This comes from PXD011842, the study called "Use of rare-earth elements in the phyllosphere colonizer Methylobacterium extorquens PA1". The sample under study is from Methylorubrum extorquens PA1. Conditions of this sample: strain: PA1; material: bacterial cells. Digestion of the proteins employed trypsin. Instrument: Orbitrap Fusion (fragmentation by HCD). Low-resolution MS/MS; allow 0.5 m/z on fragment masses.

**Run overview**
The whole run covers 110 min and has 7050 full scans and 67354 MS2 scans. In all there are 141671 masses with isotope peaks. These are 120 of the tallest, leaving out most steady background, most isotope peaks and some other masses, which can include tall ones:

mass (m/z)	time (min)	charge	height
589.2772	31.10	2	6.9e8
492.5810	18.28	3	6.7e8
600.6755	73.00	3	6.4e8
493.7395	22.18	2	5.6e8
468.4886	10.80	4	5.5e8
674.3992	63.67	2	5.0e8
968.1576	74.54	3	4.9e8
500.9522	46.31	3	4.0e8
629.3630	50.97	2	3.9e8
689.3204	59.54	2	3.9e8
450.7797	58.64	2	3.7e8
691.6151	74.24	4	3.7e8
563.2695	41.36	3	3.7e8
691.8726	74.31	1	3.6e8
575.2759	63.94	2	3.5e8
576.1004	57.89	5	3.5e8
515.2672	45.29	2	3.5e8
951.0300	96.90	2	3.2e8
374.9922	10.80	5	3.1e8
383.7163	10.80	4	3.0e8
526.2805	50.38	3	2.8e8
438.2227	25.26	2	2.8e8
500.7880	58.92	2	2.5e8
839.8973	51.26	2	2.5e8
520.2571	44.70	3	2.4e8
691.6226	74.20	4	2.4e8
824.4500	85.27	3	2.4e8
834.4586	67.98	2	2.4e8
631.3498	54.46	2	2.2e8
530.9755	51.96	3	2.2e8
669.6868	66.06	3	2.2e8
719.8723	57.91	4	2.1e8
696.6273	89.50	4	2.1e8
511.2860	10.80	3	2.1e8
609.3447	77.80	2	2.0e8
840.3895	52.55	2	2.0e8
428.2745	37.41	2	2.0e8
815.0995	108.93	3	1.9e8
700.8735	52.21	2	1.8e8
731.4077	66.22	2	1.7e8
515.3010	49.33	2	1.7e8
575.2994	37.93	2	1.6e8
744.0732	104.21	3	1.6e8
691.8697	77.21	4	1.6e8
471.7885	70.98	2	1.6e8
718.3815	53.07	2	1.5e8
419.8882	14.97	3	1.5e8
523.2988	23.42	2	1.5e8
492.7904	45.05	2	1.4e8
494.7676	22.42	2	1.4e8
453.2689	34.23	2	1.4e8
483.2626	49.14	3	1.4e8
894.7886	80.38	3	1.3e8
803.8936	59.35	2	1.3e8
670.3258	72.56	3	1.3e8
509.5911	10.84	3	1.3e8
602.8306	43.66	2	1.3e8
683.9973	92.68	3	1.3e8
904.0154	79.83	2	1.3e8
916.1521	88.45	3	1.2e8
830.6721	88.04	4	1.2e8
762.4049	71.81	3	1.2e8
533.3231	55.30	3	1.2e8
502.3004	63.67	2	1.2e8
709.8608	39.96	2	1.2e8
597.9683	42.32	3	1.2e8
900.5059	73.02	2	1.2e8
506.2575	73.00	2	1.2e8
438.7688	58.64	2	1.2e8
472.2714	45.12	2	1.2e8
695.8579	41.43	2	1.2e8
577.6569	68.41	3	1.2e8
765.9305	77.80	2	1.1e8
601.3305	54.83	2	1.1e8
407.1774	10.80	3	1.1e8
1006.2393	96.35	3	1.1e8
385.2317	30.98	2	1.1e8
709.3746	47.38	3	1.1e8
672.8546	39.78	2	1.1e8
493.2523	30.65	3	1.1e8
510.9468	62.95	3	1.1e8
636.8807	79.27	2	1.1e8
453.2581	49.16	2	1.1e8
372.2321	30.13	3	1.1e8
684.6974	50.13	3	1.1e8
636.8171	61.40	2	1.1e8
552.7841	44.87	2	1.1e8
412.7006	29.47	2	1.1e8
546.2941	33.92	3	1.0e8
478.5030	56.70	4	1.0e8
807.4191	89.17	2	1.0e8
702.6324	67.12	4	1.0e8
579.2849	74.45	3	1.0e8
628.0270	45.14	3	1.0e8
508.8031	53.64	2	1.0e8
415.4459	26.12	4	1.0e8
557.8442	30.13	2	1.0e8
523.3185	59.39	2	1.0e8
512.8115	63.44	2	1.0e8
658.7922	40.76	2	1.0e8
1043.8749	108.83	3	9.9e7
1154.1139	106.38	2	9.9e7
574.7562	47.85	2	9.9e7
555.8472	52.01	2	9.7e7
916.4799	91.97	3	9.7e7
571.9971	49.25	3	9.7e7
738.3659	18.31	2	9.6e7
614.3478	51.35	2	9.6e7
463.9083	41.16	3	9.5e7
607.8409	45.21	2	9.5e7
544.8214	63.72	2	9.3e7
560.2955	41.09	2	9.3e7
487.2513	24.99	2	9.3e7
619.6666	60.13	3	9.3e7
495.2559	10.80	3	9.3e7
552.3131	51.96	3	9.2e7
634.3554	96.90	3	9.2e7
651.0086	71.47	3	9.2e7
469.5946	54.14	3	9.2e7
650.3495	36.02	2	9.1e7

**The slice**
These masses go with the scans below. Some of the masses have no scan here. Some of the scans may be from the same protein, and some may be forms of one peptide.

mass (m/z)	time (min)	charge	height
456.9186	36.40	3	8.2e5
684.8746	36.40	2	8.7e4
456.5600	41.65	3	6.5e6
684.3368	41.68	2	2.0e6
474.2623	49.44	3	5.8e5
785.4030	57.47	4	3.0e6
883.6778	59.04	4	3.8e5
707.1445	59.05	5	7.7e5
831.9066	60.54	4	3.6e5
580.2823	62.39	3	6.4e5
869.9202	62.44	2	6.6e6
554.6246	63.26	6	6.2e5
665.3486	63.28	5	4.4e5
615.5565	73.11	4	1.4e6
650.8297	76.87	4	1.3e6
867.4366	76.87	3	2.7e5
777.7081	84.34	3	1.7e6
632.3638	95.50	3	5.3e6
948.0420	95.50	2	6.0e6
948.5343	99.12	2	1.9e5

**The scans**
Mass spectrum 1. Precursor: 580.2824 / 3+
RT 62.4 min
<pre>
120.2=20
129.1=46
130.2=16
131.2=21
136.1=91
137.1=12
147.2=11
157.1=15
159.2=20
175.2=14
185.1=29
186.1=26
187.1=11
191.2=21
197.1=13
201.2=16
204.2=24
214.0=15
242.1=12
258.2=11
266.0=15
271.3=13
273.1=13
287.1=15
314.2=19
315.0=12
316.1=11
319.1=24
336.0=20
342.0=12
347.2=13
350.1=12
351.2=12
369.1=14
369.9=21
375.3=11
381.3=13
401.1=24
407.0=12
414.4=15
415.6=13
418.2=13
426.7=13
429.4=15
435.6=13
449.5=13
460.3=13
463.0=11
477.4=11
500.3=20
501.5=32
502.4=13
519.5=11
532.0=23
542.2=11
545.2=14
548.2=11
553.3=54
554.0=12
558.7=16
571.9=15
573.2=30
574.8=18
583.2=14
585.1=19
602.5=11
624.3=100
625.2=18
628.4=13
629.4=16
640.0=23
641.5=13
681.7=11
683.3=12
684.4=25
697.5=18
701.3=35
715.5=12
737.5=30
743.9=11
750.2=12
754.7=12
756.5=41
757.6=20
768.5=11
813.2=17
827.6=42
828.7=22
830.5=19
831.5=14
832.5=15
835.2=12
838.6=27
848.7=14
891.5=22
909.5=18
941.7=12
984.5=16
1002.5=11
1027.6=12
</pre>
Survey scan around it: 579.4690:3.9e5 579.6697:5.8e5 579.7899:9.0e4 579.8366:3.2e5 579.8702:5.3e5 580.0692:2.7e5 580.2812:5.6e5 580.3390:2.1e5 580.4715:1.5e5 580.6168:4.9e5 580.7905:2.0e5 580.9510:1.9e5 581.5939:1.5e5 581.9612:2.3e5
Peak assignments:
  624.3 y6
  136.1 immonium Y
  553.3 y5
  129.1 y1-H2O
  701.3 b6
  501.5 b9²⁺
  737.5 y7
  625.2 y6 isotope
  909.5 y9
  201.2 y2-NH3
  381.3 y3
  460.3 b4
  147.2 y1
  1002.5 b9
Proposed peptide: LC[+57.0215]ADLQEATLAGDYAK
How sure: 98%

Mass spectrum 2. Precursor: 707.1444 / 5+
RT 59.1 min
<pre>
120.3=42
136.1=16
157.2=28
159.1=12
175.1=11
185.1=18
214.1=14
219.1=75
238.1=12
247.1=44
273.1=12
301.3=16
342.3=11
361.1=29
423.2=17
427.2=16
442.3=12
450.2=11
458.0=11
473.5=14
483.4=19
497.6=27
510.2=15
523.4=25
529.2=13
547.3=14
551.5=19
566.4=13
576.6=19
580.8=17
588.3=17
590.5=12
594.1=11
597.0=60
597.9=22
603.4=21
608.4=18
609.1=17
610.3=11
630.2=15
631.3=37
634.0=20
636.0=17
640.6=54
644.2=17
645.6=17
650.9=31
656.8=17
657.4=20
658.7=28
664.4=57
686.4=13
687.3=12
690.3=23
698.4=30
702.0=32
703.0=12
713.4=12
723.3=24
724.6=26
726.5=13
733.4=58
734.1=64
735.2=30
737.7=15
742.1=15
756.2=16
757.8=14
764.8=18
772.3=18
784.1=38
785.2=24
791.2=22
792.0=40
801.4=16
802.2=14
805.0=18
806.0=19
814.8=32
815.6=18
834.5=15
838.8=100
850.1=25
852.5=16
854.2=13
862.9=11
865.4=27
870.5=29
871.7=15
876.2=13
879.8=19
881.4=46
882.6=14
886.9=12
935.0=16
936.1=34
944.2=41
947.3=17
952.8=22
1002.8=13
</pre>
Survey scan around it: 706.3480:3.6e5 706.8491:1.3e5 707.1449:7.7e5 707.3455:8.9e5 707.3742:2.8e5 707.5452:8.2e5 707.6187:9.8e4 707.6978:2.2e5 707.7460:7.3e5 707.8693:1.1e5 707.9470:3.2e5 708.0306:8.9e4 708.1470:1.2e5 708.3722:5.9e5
Peak assignments:
  219.1 a2
  597.0 y10²⁺
  733.4 y13²⁺
  881.4 y7
  247.1 b2
  120.3 immonium F
  784.1 y14²⁺
  361.1 b3
  657.4 y5 or b5-H2O
  427.2 y3
  547.3 b4
  159.1 immonium W
  175.1 y1
  862.9 y16²⁺
Proposed peptide: FVNWQIDQGTHALVPTGTTGESPTLSHTEHDR
How sure: 99%

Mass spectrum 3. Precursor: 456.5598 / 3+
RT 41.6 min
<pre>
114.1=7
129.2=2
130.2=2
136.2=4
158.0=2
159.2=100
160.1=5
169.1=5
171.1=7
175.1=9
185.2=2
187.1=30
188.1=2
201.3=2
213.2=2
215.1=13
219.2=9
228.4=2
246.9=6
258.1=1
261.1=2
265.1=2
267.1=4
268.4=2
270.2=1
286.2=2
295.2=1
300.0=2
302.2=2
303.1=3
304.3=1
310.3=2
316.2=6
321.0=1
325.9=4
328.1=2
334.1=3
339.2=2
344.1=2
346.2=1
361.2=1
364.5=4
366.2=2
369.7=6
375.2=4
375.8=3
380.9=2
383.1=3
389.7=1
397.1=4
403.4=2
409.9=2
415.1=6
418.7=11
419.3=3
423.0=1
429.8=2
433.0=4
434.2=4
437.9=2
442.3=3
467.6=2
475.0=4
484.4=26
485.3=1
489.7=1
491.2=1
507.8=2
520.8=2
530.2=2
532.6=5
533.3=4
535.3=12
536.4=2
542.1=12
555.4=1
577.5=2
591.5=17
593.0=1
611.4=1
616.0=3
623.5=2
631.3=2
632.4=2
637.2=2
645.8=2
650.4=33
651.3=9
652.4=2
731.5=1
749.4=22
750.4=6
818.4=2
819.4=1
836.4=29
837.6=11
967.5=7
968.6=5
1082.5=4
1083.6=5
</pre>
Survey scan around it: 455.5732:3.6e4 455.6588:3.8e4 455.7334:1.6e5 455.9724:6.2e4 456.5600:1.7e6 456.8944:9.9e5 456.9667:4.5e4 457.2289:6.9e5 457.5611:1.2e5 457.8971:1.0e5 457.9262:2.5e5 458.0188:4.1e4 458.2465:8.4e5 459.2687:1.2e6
Peak assignments:
  159.2 a2
  650.4 y5
  187.1 b2
  836.4 y7
  484.4 y8²⁺
  749.4 y6
  591.5 y10²⁺
  535.3 y4
  542.1 y9²⁺
  418.7 y7²⁺
  175.1 y1
  651.3 y5 isotope
  967.5 y8
  750.4 y6 isotope
  968.6 y8 isotope
  169.1 b2-H2O
  375.2 y6²⁺
  1082.5 y9
  303.1 y2
  536.4 y4 isotope
Proposed peptide: SVVDMSVDTMKR
How sure: 99%

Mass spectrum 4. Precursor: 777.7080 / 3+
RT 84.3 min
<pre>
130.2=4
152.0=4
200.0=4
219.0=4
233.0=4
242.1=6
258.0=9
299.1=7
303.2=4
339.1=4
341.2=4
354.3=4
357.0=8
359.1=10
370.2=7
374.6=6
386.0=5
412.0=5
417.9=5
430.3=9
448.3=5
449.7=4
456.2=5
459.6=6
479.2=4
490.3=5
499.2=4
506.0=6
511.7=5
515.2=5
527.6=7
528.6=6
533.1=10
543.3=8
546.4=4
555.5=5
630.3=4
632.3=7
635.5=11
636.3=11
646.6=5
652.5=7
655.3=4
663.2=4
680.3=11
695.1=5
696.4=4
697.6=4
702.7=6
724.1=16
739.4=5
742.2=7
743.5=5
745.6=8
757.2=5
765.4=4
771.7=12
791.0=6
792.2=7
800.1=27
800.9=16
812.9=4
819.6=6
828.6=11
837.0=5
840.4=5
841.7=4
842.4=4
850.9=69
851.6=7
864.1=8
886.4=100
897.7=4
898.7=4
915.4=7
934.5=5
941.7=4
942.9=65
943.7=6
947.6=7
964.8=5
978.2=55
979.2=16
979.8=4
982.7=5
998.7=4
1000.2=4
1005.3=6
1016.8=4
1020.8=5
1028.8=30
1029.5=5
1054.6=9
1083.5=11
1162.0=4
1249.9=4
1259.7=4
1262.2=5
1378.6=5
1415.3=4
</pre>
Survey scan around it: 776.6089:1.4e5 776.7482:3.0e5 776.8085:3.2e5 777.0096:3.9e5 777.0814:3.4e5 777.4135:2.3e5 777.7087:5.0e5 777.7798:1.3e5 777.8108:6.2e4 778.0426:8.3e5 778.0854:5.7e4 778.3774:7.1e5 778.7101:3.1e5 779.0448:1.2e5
Peak assignments:
  886.4 y15²⁺
  850.9 y14²⁺
  942.9 y16²⁺
  978.2 y17²⁺
  1028.8 y18²⁺
  800.1 y13²⁺
  771.7 prec-H2O³⁺
  1083.5 y9
  635.5 y5
  680.3 y18-H2O³⁺ or y18-NH3³⁺
  359.1 b4-H2O
  430.3 b5-H2O
  258.0 b3-H2O
  543.3 b6-H2O
  632.3 b7
  448.3 b5
Proposed peptide: GSMTALATPFRDGEFDELAFR
How sure: 99%

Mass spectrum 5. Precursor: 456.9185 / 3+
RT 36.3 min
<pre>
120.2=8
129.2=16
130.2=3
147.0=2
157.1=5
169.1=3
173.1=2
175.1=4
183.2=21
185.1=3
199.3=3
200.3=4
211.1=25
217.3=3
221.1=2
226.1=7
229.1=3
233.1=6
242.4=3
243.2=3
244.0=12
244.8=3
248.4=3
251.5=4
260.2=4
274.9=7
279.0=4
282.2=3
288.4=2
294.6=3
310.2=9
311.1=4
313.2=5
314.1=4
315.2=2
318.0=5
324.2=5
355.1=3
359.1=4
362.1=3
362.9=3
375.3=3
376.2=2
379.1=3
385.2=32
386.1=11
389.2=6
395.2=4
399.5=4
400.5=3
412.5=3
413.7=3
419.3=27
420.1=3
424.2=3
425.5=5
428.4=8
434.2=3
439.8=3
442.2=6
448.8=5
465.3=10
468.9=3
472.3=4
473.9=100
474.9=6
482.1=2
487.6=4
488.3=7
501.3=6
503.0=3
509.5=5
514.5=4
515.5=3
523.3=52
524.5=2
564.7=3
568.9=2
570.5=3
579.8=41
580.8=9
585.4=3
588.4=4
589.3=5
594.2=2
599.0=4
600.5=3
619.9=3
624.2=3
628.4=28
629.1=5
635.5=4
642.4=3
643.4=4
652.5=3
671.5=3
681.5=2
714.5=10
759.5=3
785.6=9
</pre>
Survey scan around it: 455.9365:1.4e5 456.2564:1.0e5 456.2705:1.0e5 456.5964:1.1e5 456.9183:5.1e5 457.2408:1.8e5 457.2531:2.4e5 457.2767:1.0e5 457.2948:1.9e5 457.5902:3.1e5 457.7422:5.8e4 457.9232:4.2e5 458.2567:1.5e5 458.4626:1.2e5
Peak assignments:
  473.9 y8²⁺
  523.3 y9²⁺
  579.8 y10²⁺
  628.4 y11²⁺
  419.3 y11³⁺
  211.1 b2
  183.2 a2
  324.2 b3
  175.1 y1
Proposed peptide: LPLVPATEGC[+57.0215]RR
How sure: 99%

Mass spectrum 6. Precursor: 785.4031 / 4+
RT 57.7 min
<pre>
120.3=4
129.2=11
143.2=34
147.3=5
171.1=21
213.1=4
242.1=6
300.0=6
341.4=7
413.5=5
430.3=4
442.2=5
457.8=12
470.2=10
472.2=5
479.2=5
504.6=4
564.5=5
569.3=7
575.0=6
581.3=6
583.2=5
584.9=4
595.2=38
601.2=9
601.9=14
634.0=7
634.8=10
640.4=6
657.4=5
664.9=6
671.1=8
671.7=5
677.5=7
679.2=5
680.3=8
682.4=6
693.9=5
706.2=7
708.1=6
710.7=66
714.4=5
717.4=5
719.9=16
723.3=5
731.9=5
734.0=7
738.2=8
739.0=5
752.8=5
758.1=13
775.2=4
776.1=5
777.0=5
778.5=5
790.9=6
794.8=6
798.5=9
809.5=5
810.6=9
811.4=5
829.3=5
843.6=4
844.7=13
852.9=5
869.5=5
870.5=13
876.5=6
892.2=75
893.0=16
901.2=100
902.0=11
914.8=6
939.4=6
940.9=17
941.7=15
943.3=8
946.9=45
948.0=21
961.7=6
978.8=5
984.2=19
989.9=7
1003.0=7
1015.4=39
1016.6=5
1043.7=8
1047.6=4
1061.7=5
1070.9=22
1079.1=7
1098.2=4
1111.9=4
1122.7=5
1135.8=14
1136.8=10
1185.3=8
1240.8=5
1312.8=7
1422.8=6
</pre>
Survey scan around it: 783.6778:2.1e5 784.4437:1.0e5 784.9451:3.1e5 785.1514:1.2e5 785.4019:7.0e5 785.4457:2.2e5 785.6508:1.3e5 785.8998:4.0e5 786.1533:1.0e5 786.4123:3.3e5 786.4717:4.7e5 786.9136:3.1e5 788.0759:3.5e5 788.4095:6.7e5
Peak assignments: none
Proposed peptide: not identified

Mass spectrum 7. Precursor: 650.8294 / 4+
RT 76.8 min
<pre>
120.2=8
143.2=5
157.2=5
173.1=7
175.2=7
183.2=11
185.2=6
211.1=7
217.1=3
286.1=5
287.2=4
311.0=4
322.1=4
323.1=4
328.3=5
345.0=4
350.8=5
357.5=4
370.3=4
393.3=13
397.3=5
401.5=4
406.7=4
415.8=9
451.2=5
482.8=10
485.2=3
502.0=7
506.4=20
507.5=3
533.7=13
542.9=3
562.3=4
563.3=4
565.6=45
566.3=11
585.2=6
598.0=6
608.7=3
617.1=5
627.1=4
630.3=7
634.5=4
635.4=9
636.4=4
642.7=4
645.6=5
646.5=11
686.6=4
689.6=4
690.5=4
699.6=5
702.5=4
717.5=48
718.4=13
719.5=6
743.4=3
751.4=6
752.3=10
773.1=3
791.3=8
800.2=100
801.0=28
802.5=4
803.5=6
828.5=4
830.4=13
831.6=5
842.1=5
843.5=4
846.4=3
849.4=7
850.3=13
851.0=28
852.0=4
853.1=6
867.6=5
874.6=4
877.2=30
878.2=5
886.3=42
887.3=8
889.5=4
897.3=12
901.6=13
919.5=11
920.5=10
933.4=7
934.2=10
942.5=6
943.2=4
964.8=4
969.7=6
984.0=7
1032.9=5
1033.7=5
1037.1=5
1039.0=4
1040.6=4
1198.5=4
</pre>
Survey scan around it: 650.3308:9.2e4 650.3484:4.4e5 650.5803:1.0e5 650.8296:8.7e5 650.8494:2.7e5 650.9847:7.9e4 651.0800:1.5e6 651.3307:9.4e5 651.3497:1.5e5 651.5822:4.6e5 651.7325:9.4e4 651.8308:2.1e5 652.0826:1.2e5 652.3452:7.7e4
Against scan 4, the neutral mass is about 269.19 Da heavier. Recurring here: scan 4's y5, y13²⁺, y15²⁺ and y16²⁺. Shifted by that mass: scan 4's b5 to 717.5 (b7 here), b7 to 901.6 (b9 here).
Peak assignments:
  800.2 y13²⁺
  717.5 b7
  886.3 y15²⁺
  877.2 y15-H2O²⁺
  506.4 y4
  393.3 y3
  830.4 b8
  901.6 b9
  850.3 y14²⁺
  718.4 b7 isotope
  635.4 y5
  415.8 b8²⁺
  120.2 immonium F
  175.2 y1
  942.5 y16²⁺
  157.2 y1-H2O
  397.3 b4-NH3
  1198.5 y10
  636.4 y5 isotope
  507.5 y4 isotope
Proposed peptide: LRGSMTALATPFRDGEFDELAFR
How sure: 99%

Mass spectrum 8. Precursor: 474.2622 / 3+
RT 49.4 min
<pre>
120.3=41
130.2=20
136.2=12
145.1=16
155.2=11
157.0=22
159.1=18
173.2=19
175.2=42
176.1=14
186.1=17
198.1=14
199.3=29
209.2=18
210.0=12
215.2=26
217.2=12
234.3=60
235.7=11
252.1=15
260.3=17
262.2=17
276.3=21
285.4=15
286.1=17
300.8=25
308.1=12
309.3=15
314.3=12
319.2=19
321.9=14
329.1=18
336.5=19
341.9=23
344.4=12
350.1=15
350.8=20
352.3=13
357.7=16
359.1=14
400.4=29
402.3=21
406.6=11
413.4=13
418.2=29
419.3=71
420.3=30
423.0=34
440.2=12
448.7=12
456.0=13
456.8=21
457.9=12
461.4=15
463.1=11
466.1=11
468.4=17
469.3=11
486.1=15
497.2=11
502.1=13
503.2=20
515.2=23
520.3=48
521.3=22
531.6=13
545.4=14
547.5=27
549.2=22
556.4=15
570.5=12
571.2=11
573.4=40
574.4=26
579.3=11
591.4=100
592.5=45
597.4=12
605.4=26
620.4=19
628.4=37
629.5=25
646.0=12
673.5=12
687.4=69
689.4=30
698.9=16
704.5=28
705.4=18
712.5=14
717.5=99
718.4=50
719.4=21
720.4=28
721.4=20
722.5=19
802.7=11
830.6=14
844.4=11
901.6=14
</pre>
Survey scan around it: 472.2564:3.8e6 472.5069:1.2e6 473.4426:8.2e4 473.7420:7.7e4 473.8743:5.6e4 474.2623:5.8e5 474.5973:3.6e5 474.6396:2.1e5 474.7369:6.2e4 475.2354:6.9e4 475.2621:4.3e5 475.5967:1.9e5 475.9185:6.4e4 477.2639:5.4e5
Against scan 7, this peptide measures about 1179.52 Da lighter. The peaks in common include that scan's b7, b8, b9 and y1.
Peak assignments:
  591.4 y5
  717.5 b7
  419.3 y3
  718.4 b7 isotope
  520.3 y4
  592.5 y5 isotope
  175.2 y1
  120.3 immonium F
  573.4 y5-H2O
  628.4 b6-H2O
  704.5 y6
  521.3 y4 isotope
  402.3 y3-NH3
  309.3 b3-H2O
  901.6 b9
  830.6 b8
  545.4 b5
  502.1 b10²⁺
Proposed peptide: LRGSMTALATPFR
How sure: 99%

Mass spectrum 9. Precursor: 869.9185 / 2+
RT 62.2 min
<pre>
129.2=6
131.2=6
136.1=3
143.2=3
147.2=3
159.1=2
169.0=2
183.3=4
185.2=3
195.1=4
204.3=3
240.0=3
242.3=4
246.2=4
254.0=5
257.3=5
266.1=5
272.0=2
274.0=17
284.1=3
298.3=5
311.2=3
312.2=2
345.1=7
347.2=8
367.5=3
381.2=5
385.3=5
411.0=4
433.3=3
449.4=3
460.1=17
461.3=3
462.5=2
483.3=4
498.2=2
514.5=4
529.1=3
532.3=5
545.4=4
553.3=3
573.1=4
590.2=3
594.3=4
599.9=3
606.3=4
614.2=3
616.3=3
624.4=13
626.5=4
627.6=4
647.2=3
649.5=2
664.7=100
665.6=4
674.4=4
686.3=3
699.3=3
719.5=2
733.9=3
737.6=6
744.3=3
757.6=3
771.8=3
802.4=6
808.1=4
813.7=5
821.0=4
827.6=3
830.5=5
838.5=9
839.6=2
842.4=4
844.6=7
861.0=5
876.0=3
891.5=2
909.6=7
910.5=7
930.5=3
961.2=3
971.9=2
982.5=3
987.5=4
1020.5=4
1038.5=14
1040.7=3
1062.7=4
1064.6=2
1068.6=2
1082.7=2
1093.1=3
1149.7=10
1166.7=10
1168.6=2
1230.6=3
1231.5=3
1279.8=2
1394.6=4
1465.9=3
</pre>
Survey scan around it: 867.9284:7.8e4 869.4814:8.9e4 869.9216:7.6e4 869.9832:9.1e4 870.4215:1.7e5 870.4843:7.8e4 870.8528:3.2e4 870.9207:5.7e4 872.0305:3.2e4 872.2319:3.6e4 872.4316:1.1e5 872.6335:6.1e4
Same neutral mass as scan 1, in a different charge state and at about the same time. The peaks in common include that scan's b4, y1, y3, y5, y6, y7 and y9.
Peak assignments:
  274.0 b2
  460.1 b4
  1038.5 y10
  624.4 y6
  1166.7 y11
  1149.7 y11-NH3
  838.5 y8
  909.6 y9
  345.1 b3
  129.2 y1-H2O
  737.6 y7
  802.4 a7
  381.2 y3
  830.5 b7
  1020.5 y10-H2O
  606.3 y6-H2O
  545.4 a5
  246.2 a2
  553.3 y5
  136.1 immonium Y
  147.2 y1
  839.6 y8 isotope
  1168.6 b11-H2O
  891.5 y9-H2O
  719.5 y7-H2O
  1279.8 y12
Proposed peptide: LC[+57.0215]ADLQEATLAGDYAK
How sure: 99%

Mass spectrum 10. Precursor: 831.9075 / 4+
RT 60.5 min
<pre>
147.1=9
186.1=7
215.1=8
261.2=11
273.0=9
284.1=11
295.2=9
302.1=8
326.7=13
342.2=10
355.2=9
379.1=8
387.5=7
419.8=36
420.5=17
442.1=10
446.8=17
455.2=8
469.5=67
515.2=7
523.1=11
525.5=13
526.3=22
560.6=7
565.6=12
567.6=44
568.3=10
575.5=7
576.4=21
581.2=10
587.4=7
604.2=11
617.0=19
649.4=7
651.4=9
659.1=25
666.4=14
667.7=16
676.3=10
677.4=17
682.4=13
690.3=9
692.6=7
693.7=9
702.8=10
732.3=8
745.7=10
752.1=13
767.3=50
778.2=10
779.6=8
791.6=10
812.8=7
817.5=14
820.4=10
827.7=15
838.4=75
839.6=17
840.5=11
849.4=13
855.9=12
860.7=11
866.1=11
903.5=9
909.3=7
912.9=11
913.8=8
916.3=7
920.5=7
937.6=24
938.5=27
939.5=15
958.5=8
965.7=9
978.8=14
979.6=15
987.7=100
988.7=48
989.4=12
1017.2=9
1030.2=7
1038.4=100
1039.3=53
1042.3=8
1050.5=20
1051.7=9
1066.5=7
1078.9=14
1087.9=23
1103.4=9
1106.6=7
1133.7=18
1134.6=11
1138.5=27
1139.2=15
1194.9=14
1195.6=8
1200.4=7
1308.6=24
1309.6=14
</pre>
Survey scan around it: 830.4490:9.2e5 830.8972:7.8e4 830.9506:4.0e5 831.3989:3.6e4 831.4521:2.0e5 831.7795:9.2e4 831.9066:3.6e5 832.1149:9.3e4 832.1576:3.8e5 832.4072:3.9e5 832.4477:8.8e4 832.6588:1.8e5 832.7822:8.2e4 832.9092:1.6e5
Peak assignments:
  1038.4 y17²⁺
  987.7 y16²⁺
  838.4 b9
  469.5 b10²⁺
  767.3 b8
  419.8 b9²⁺
  1138.5 y19²⁺
  1308.6 y11
  937.6 b10
  1087.9 y18²⁺
  576.4 b12²⁺
  1050.5 b11
  839.6 b9 isotope
  827.7 prec-H2O⁴⁺
  1309.6 y11 isotope
  1194.9 y20²⁺
  326.7 b7²⁺
  676.3 b14²⁺
  581.2 b6
  820.4 b9-H2O
  147.1 y1
  1051.7 b11 isotope
  692.6 y17³⁺
Proposed peptide: HAESVGADAVLTVTPYYNKPTQEGMYAHFK
How sure: 90%

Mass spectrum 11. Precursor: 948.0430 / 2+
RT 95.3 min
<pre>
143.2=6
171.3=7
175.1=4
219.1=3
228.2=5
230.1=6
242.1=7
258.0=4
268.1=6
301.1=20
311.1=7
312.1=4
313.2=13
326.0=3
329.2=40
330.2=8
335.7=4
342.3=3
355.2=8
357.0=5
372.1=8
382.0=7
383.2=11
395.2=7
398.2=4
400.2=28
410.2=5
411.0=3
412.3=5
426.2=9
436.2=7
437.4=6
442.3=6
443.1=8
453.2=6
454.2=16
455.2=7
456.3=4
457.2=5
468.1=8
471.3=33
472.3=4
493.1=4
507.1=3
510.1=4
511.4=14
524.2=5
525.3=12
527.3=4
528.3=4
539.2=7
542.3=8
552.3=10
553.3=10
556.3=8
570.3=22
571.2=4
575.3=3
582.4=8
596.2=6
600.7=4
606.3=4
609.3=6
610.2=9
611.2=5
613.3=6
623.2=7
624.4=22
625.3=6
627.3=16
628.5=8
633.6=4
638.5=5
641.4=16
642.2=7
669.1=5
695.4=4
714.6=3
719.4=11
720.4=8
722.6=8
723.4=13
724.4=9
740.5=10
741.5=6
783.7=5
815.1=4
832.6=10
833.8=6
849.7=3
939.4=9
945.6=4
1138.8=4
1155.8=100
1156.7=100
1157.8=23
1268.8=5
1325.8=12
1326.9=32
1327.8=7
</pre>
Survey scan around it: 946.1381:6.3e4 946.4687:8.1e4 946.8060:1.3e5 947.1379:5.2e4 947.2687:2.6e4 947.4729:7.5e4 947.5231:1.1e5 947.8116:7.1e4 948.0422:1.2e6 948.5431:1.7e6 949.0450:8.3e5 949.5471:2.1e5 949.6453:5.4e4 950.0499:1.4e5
Peak assignments:
  1155.8 y10
  329.2 y3
  471.3 b5
  400.2 b4
  570.3 b6
  454.2 b5-NH3
  627.3 b7
  723.4 b8-NH3
  1325.8 y12
  719.4 y6
  383.2 b4-NH3
  553.3 b6-NH3
  740.5 b8
  832.6 y7
  552.3 b6-H2O
  939.4 prec-H2O²⁺
  610.2 b7-NH3
  542.3 a6
  372.1 a4
  628.5 b7 isotope
  556.3 y5
  311.1 y3-H2O
  741.5 b8 isotope
  442.3 y4
  609.3 b7-H2O
  143.2 a2
  833.8 y7 isotope
  268.1 b3-NH3
  453.2 b5-H2O
  1268.8 y11
  945.6 y8
  571.2 b6 isotope
  175.1 y1
  472.3 b5 isotope
Proposed peptide: AVNDAVGIPIIIYNIPGR
How sure: 99%

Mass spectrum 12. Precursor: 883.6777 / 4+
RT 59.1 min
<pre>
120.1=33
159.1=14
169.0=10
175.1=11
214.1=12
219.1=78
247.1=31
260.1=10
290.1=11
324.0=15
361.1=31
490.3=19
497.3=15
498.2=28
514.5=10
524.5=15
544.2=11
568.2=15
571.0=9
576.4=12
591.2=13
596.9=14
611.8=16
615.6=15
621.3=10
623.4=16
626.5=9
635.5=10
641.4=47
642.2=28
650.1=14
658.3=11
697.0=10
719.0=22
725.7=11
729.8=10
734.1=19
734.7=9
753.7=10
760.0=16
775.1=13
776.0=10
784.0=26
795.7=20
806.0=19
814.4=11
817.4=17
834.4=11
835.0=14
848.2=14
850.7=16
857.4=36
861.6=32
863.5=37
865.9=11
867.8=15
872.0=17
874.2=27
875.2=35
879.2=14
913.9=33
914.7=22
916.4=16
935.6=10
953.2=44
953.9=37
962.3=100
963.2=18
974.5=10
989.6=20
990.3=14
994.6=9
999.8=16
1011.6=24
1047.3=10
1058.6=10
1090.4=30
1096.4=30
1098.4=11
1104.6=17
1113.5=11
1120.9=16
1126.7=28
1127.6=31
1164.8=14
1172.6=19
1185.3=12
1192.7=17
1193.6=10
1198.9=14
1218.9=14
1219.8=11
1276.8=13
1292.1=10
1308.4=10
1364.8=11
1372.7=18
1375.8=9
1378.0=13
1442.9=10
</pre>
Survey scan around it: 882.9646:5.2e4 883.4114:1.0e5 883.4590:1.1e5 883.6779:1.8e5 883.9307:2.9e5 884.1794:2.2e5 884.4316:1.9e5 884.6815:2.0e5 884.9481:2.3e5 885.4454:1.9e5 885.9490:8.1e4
Same neutral mass as scan 2, at another charge and at about the same time. The peaks in common include that scan's b2, b3, y1 and y14²⁺.
Peak assignments:
  962.3 y18²⁺
  219.1 a2
  120.1 immonium F
  913.9 y17²⁺
  361.1 b3
  247.1 b2
  784.0 y14²⁺
  1011.6 y19²⁺
  1372.7 y26²⁺
  1192.7 y10
  159.1 immonium W
  290.1 y2
  175.1 y1
  658.3 b5-NH3
  1193.6 y10 isotope
  994.6 y8
Proposed peptide: FVNWQIDQGTHALVPTGTTGESPTLSHTEHDR
How sure: 99%

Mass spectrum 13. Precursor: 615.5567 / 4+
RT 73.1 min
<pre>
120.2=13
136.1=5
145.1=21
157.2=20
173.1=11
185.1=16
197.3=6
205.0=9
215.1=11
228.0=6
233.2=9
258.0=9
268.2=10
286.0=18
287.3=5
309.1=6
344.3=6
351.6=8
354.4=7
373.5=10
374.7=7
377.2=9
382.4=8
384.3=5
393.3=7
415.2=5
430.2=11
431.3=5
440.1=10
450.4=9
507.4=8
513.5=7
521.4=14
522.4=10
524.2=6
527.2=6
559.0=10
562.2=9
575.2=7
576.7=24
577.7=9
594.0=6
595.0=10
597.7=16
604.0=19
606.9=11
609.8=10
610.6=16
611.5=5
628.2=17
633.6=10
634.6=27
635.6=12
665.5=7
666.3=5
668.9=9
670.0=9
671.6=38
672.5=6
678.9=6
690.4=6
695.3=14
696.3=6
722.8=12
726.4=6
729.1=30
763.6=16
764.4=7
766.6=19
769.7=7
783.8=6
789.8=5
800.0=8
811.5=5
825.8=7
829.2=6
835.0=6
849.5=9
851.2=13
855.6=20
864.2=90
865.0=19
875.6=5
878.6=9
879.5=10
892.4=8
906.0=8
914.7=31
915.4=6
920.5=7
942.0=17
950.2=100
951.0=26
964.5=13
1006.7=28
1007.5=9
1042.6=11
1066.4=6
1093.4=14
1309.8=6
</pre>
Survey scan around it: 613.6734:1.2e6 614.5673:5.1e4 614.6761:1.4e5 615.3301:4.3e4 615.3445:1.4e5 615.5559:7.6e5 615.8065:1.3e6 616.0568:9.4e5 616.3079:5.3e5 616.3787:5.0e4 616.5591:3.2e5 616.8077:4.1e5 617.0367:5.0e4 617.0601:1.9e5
Against scan 4, the neutral mass is about 128.10 Da heavier. Shifted by that mass, divided by the ion's charge: scan 4's y5 to 763.6 (y6 here), y13²⁺ to 864.2 (y14²⁺ here), y14²⁺ to 914.7 (y15²⁺ here), y15²⁺ to 950.2 (y16²⁺ here), y16²⁺ to 1006.7 (y17²⁺ here).
Peak assignments:
  950.2 y16²⁺
  864.2 y14²⁺
  671.6 y17³⁺
  914.7 y15²⁺
  729.1 y19³⁺
  1006.7 y17²⁺
  634.6 y5
  576.7 y14³⁺
  145.1 b2
  763.6 y6
  521.4 y4
  695.3 y18³⁺
  120.2 immonium F
  635.6 y5 isotope
  430.2 b5-H2O
  440.1 y7²⁺
  878.6 y7
  450.4 y3
  377.2 b4
  382.4 y6²⁺
  513.5 y8²⁺
  764.4 y6 isotope
Proposed peptide: GSMTALATPFRDGEFDELAFRK
How sure: 99%

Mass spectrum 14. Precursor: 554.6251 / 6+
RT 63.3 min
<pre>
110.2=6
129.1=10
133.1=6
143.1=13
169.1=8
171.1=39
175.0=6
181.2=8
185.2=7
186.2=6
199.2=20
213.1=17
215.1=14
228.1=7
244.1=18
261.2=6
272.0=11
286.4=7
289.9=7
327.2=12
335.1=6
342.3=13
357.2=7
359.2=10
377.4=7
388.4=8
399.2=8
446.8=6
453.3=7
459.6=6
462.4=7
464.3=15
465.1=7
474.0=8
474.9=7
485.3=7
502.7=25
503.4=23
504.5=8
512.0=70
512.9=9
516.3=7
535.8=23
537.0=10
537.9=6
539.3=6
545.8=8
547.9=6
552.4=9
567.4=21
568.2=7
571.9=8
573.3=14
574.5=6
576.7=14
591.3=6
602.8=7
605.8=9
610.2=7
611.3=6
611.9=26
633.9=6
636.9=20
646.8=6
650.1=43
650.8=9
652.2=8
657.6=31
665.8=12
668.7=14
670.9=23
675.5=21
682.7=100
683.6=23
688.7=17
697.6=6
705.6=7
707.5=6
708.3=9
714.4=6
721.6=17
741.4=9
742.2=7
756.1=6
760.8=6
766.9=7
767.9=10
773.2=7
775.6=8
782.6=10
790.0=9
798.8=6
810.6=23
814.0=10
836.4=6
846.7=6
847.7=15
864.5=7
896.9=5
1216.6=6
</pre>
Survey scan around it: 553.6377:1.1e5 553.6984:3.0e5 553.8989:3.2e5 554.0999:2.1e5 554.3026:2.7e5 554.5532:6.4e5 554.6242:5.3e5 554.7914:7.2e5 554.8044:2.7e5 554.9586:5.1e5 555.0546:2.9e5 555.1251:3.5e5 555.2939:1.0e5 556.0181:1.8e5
Peak assignments:
  171.1 a2
  657.6 y13²⁺ or b12²⁺
  670.9 y19³⁺ or b18³⁺
  567.4 y5
  199.2 b2
  721.6 y14²⁺
  342.3 y3-NH3 or b7²⁺
  359.2 y3
  782.6 b8
  790.0 y15²⁺
  775.6 y7
  388.4 y7²⁺
  181.2 b2-H2O
  1216.6 y12
  846.7 y8
  175.0 y1
  110.2 immonium H
Proposed peptide: VVIGADQVLEC[+57.0215]EGQVFHKPADLAAAHAHLAR
How sure: 99%

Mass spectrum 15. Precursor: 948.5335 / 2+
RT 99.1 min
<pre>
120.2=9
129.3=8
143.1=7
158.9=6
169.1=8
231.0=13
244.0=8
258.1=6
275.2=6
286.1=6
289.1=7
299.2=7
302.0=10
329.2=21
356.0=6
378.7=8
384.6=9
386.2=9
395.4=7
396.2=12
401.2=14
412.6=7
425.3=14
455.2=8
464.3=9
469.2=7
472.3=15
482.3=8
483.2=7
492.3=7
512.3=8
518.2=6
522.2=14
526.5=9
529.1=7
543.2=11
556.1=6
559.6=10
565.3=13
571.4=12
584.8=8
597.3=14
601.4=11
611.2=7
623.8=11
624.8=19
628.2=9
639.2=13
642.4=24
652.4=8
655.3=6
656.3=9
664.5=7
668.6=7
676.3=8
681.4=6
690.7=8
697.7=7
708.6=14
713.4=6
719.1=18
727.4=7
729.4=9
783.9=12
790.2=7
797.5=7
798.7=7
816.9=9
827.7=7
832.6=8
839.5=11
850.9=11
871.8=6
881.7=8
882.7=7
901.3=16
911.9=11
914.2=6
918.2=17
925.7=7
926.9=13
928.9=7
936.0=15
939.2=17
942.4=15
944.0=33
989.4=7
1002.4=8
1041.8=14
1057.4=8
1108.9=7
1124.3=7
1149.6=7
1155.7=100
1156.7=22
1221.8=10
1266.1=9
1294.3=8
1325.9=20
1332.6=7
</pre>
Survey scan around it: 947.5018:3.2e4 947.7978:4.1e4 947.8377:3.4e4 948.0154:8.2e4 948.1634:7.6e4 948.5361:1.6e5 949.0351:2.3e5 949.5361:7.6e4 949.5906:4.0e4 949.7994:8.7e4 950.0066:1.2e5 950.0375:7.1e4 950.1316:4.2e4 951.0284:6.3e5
Compared with scan 11, the neutral mass is about 0.98 Da heavier. Recurring here: that scan's y3, y7, y10 and y12.
Peak assignments:
  1155.7 y10
  1156.7 y10 isotope
  329.2 y3
  1325.9 y12
  472.3 b5
  425.3 y4-NH3
  401.2 b4
  543.2 a6
  628.2 b7
  455.2 b5-NH3
  832.6 y7
  143.1 a2
  611.2 b7-NH3
  713.4 a8
  286.1 b3
  258.1 a3
Proposed peptide: AVN[+0.9840]DAVGIPIIIYNIPGR
How sure: 95%

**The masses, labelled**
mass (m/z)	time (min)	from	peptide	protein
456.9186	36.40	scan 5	LPLVPATEGC[+57.0215]RR	dapA
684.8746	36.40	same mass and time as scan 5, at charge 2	LPLVPATEGC[+57.0215]RR	dapA
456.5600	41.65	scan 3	SVVDMSVDTMKR	dapA
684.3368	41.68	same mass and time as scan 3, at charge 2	SVVDMSVDTMKR	dapA
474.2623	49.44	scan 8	LRGSMTALATPFR	dapA
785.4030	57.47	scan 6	unknown	-
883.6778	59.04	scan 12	FVNWQIDQGTHALVPTGTTGESPTLSHTEHDR	dapA
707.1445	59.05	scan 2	FVNWQIDQGTHALVPTGTTGESPTLSHTEHDR	dapA
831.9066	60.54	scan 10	HAESVGADAVLTVTPYYNKPTQEGMYAHFK	dapA
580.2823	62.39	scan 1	LC[+57.0215]ADLQEATLAGDYAK	dapA
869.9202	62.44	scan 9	LC[+57.0215]ADLQEATLAGDYAK	dapA
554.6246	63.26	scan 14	VVIGADQVLEC[+57.0215]EGQVFHKPADLAAAHAHLAR	maf
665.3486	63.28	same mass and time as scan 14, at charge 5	VVIGADQVLEC[+57.0215]EGQVFHKPADLAAAHAHLAR	maf
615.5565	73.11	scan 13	GSMTALATPFRDGEFDELAFRK	dapA
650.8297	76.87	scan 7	LRGSMTALATPFRDGEFDELAFR	dapA
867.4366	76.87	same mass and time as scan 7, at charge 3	LRGSMTALATPFRDGEFDELAFR	dapA
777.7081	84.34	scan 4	GSMTALATPFRDGEFDELAFR	dapA
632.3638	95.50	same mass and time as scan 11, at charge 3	AVNDAVGIPIIIYNIPGR	dapA
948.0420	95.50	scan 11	AVNDAVGIPIIIYNIPGR	dapA
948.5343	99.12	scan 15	AVN[+0.9840]DAVGIPIIIYNIPGR	dapA

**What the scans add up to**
- Scans 1, 2, 3, 4, 5, 7, 8, 9, 10, 11, 12, 13 and 15: 10 peptides of 4-hydroxy-tetrahydrodipicolinate synthase (dapA, A0AAX3WB87, Methylorubrum extorquens). These scans cover residues 8-63, 96-155, 218-233 and 273-284 of its 296 residues.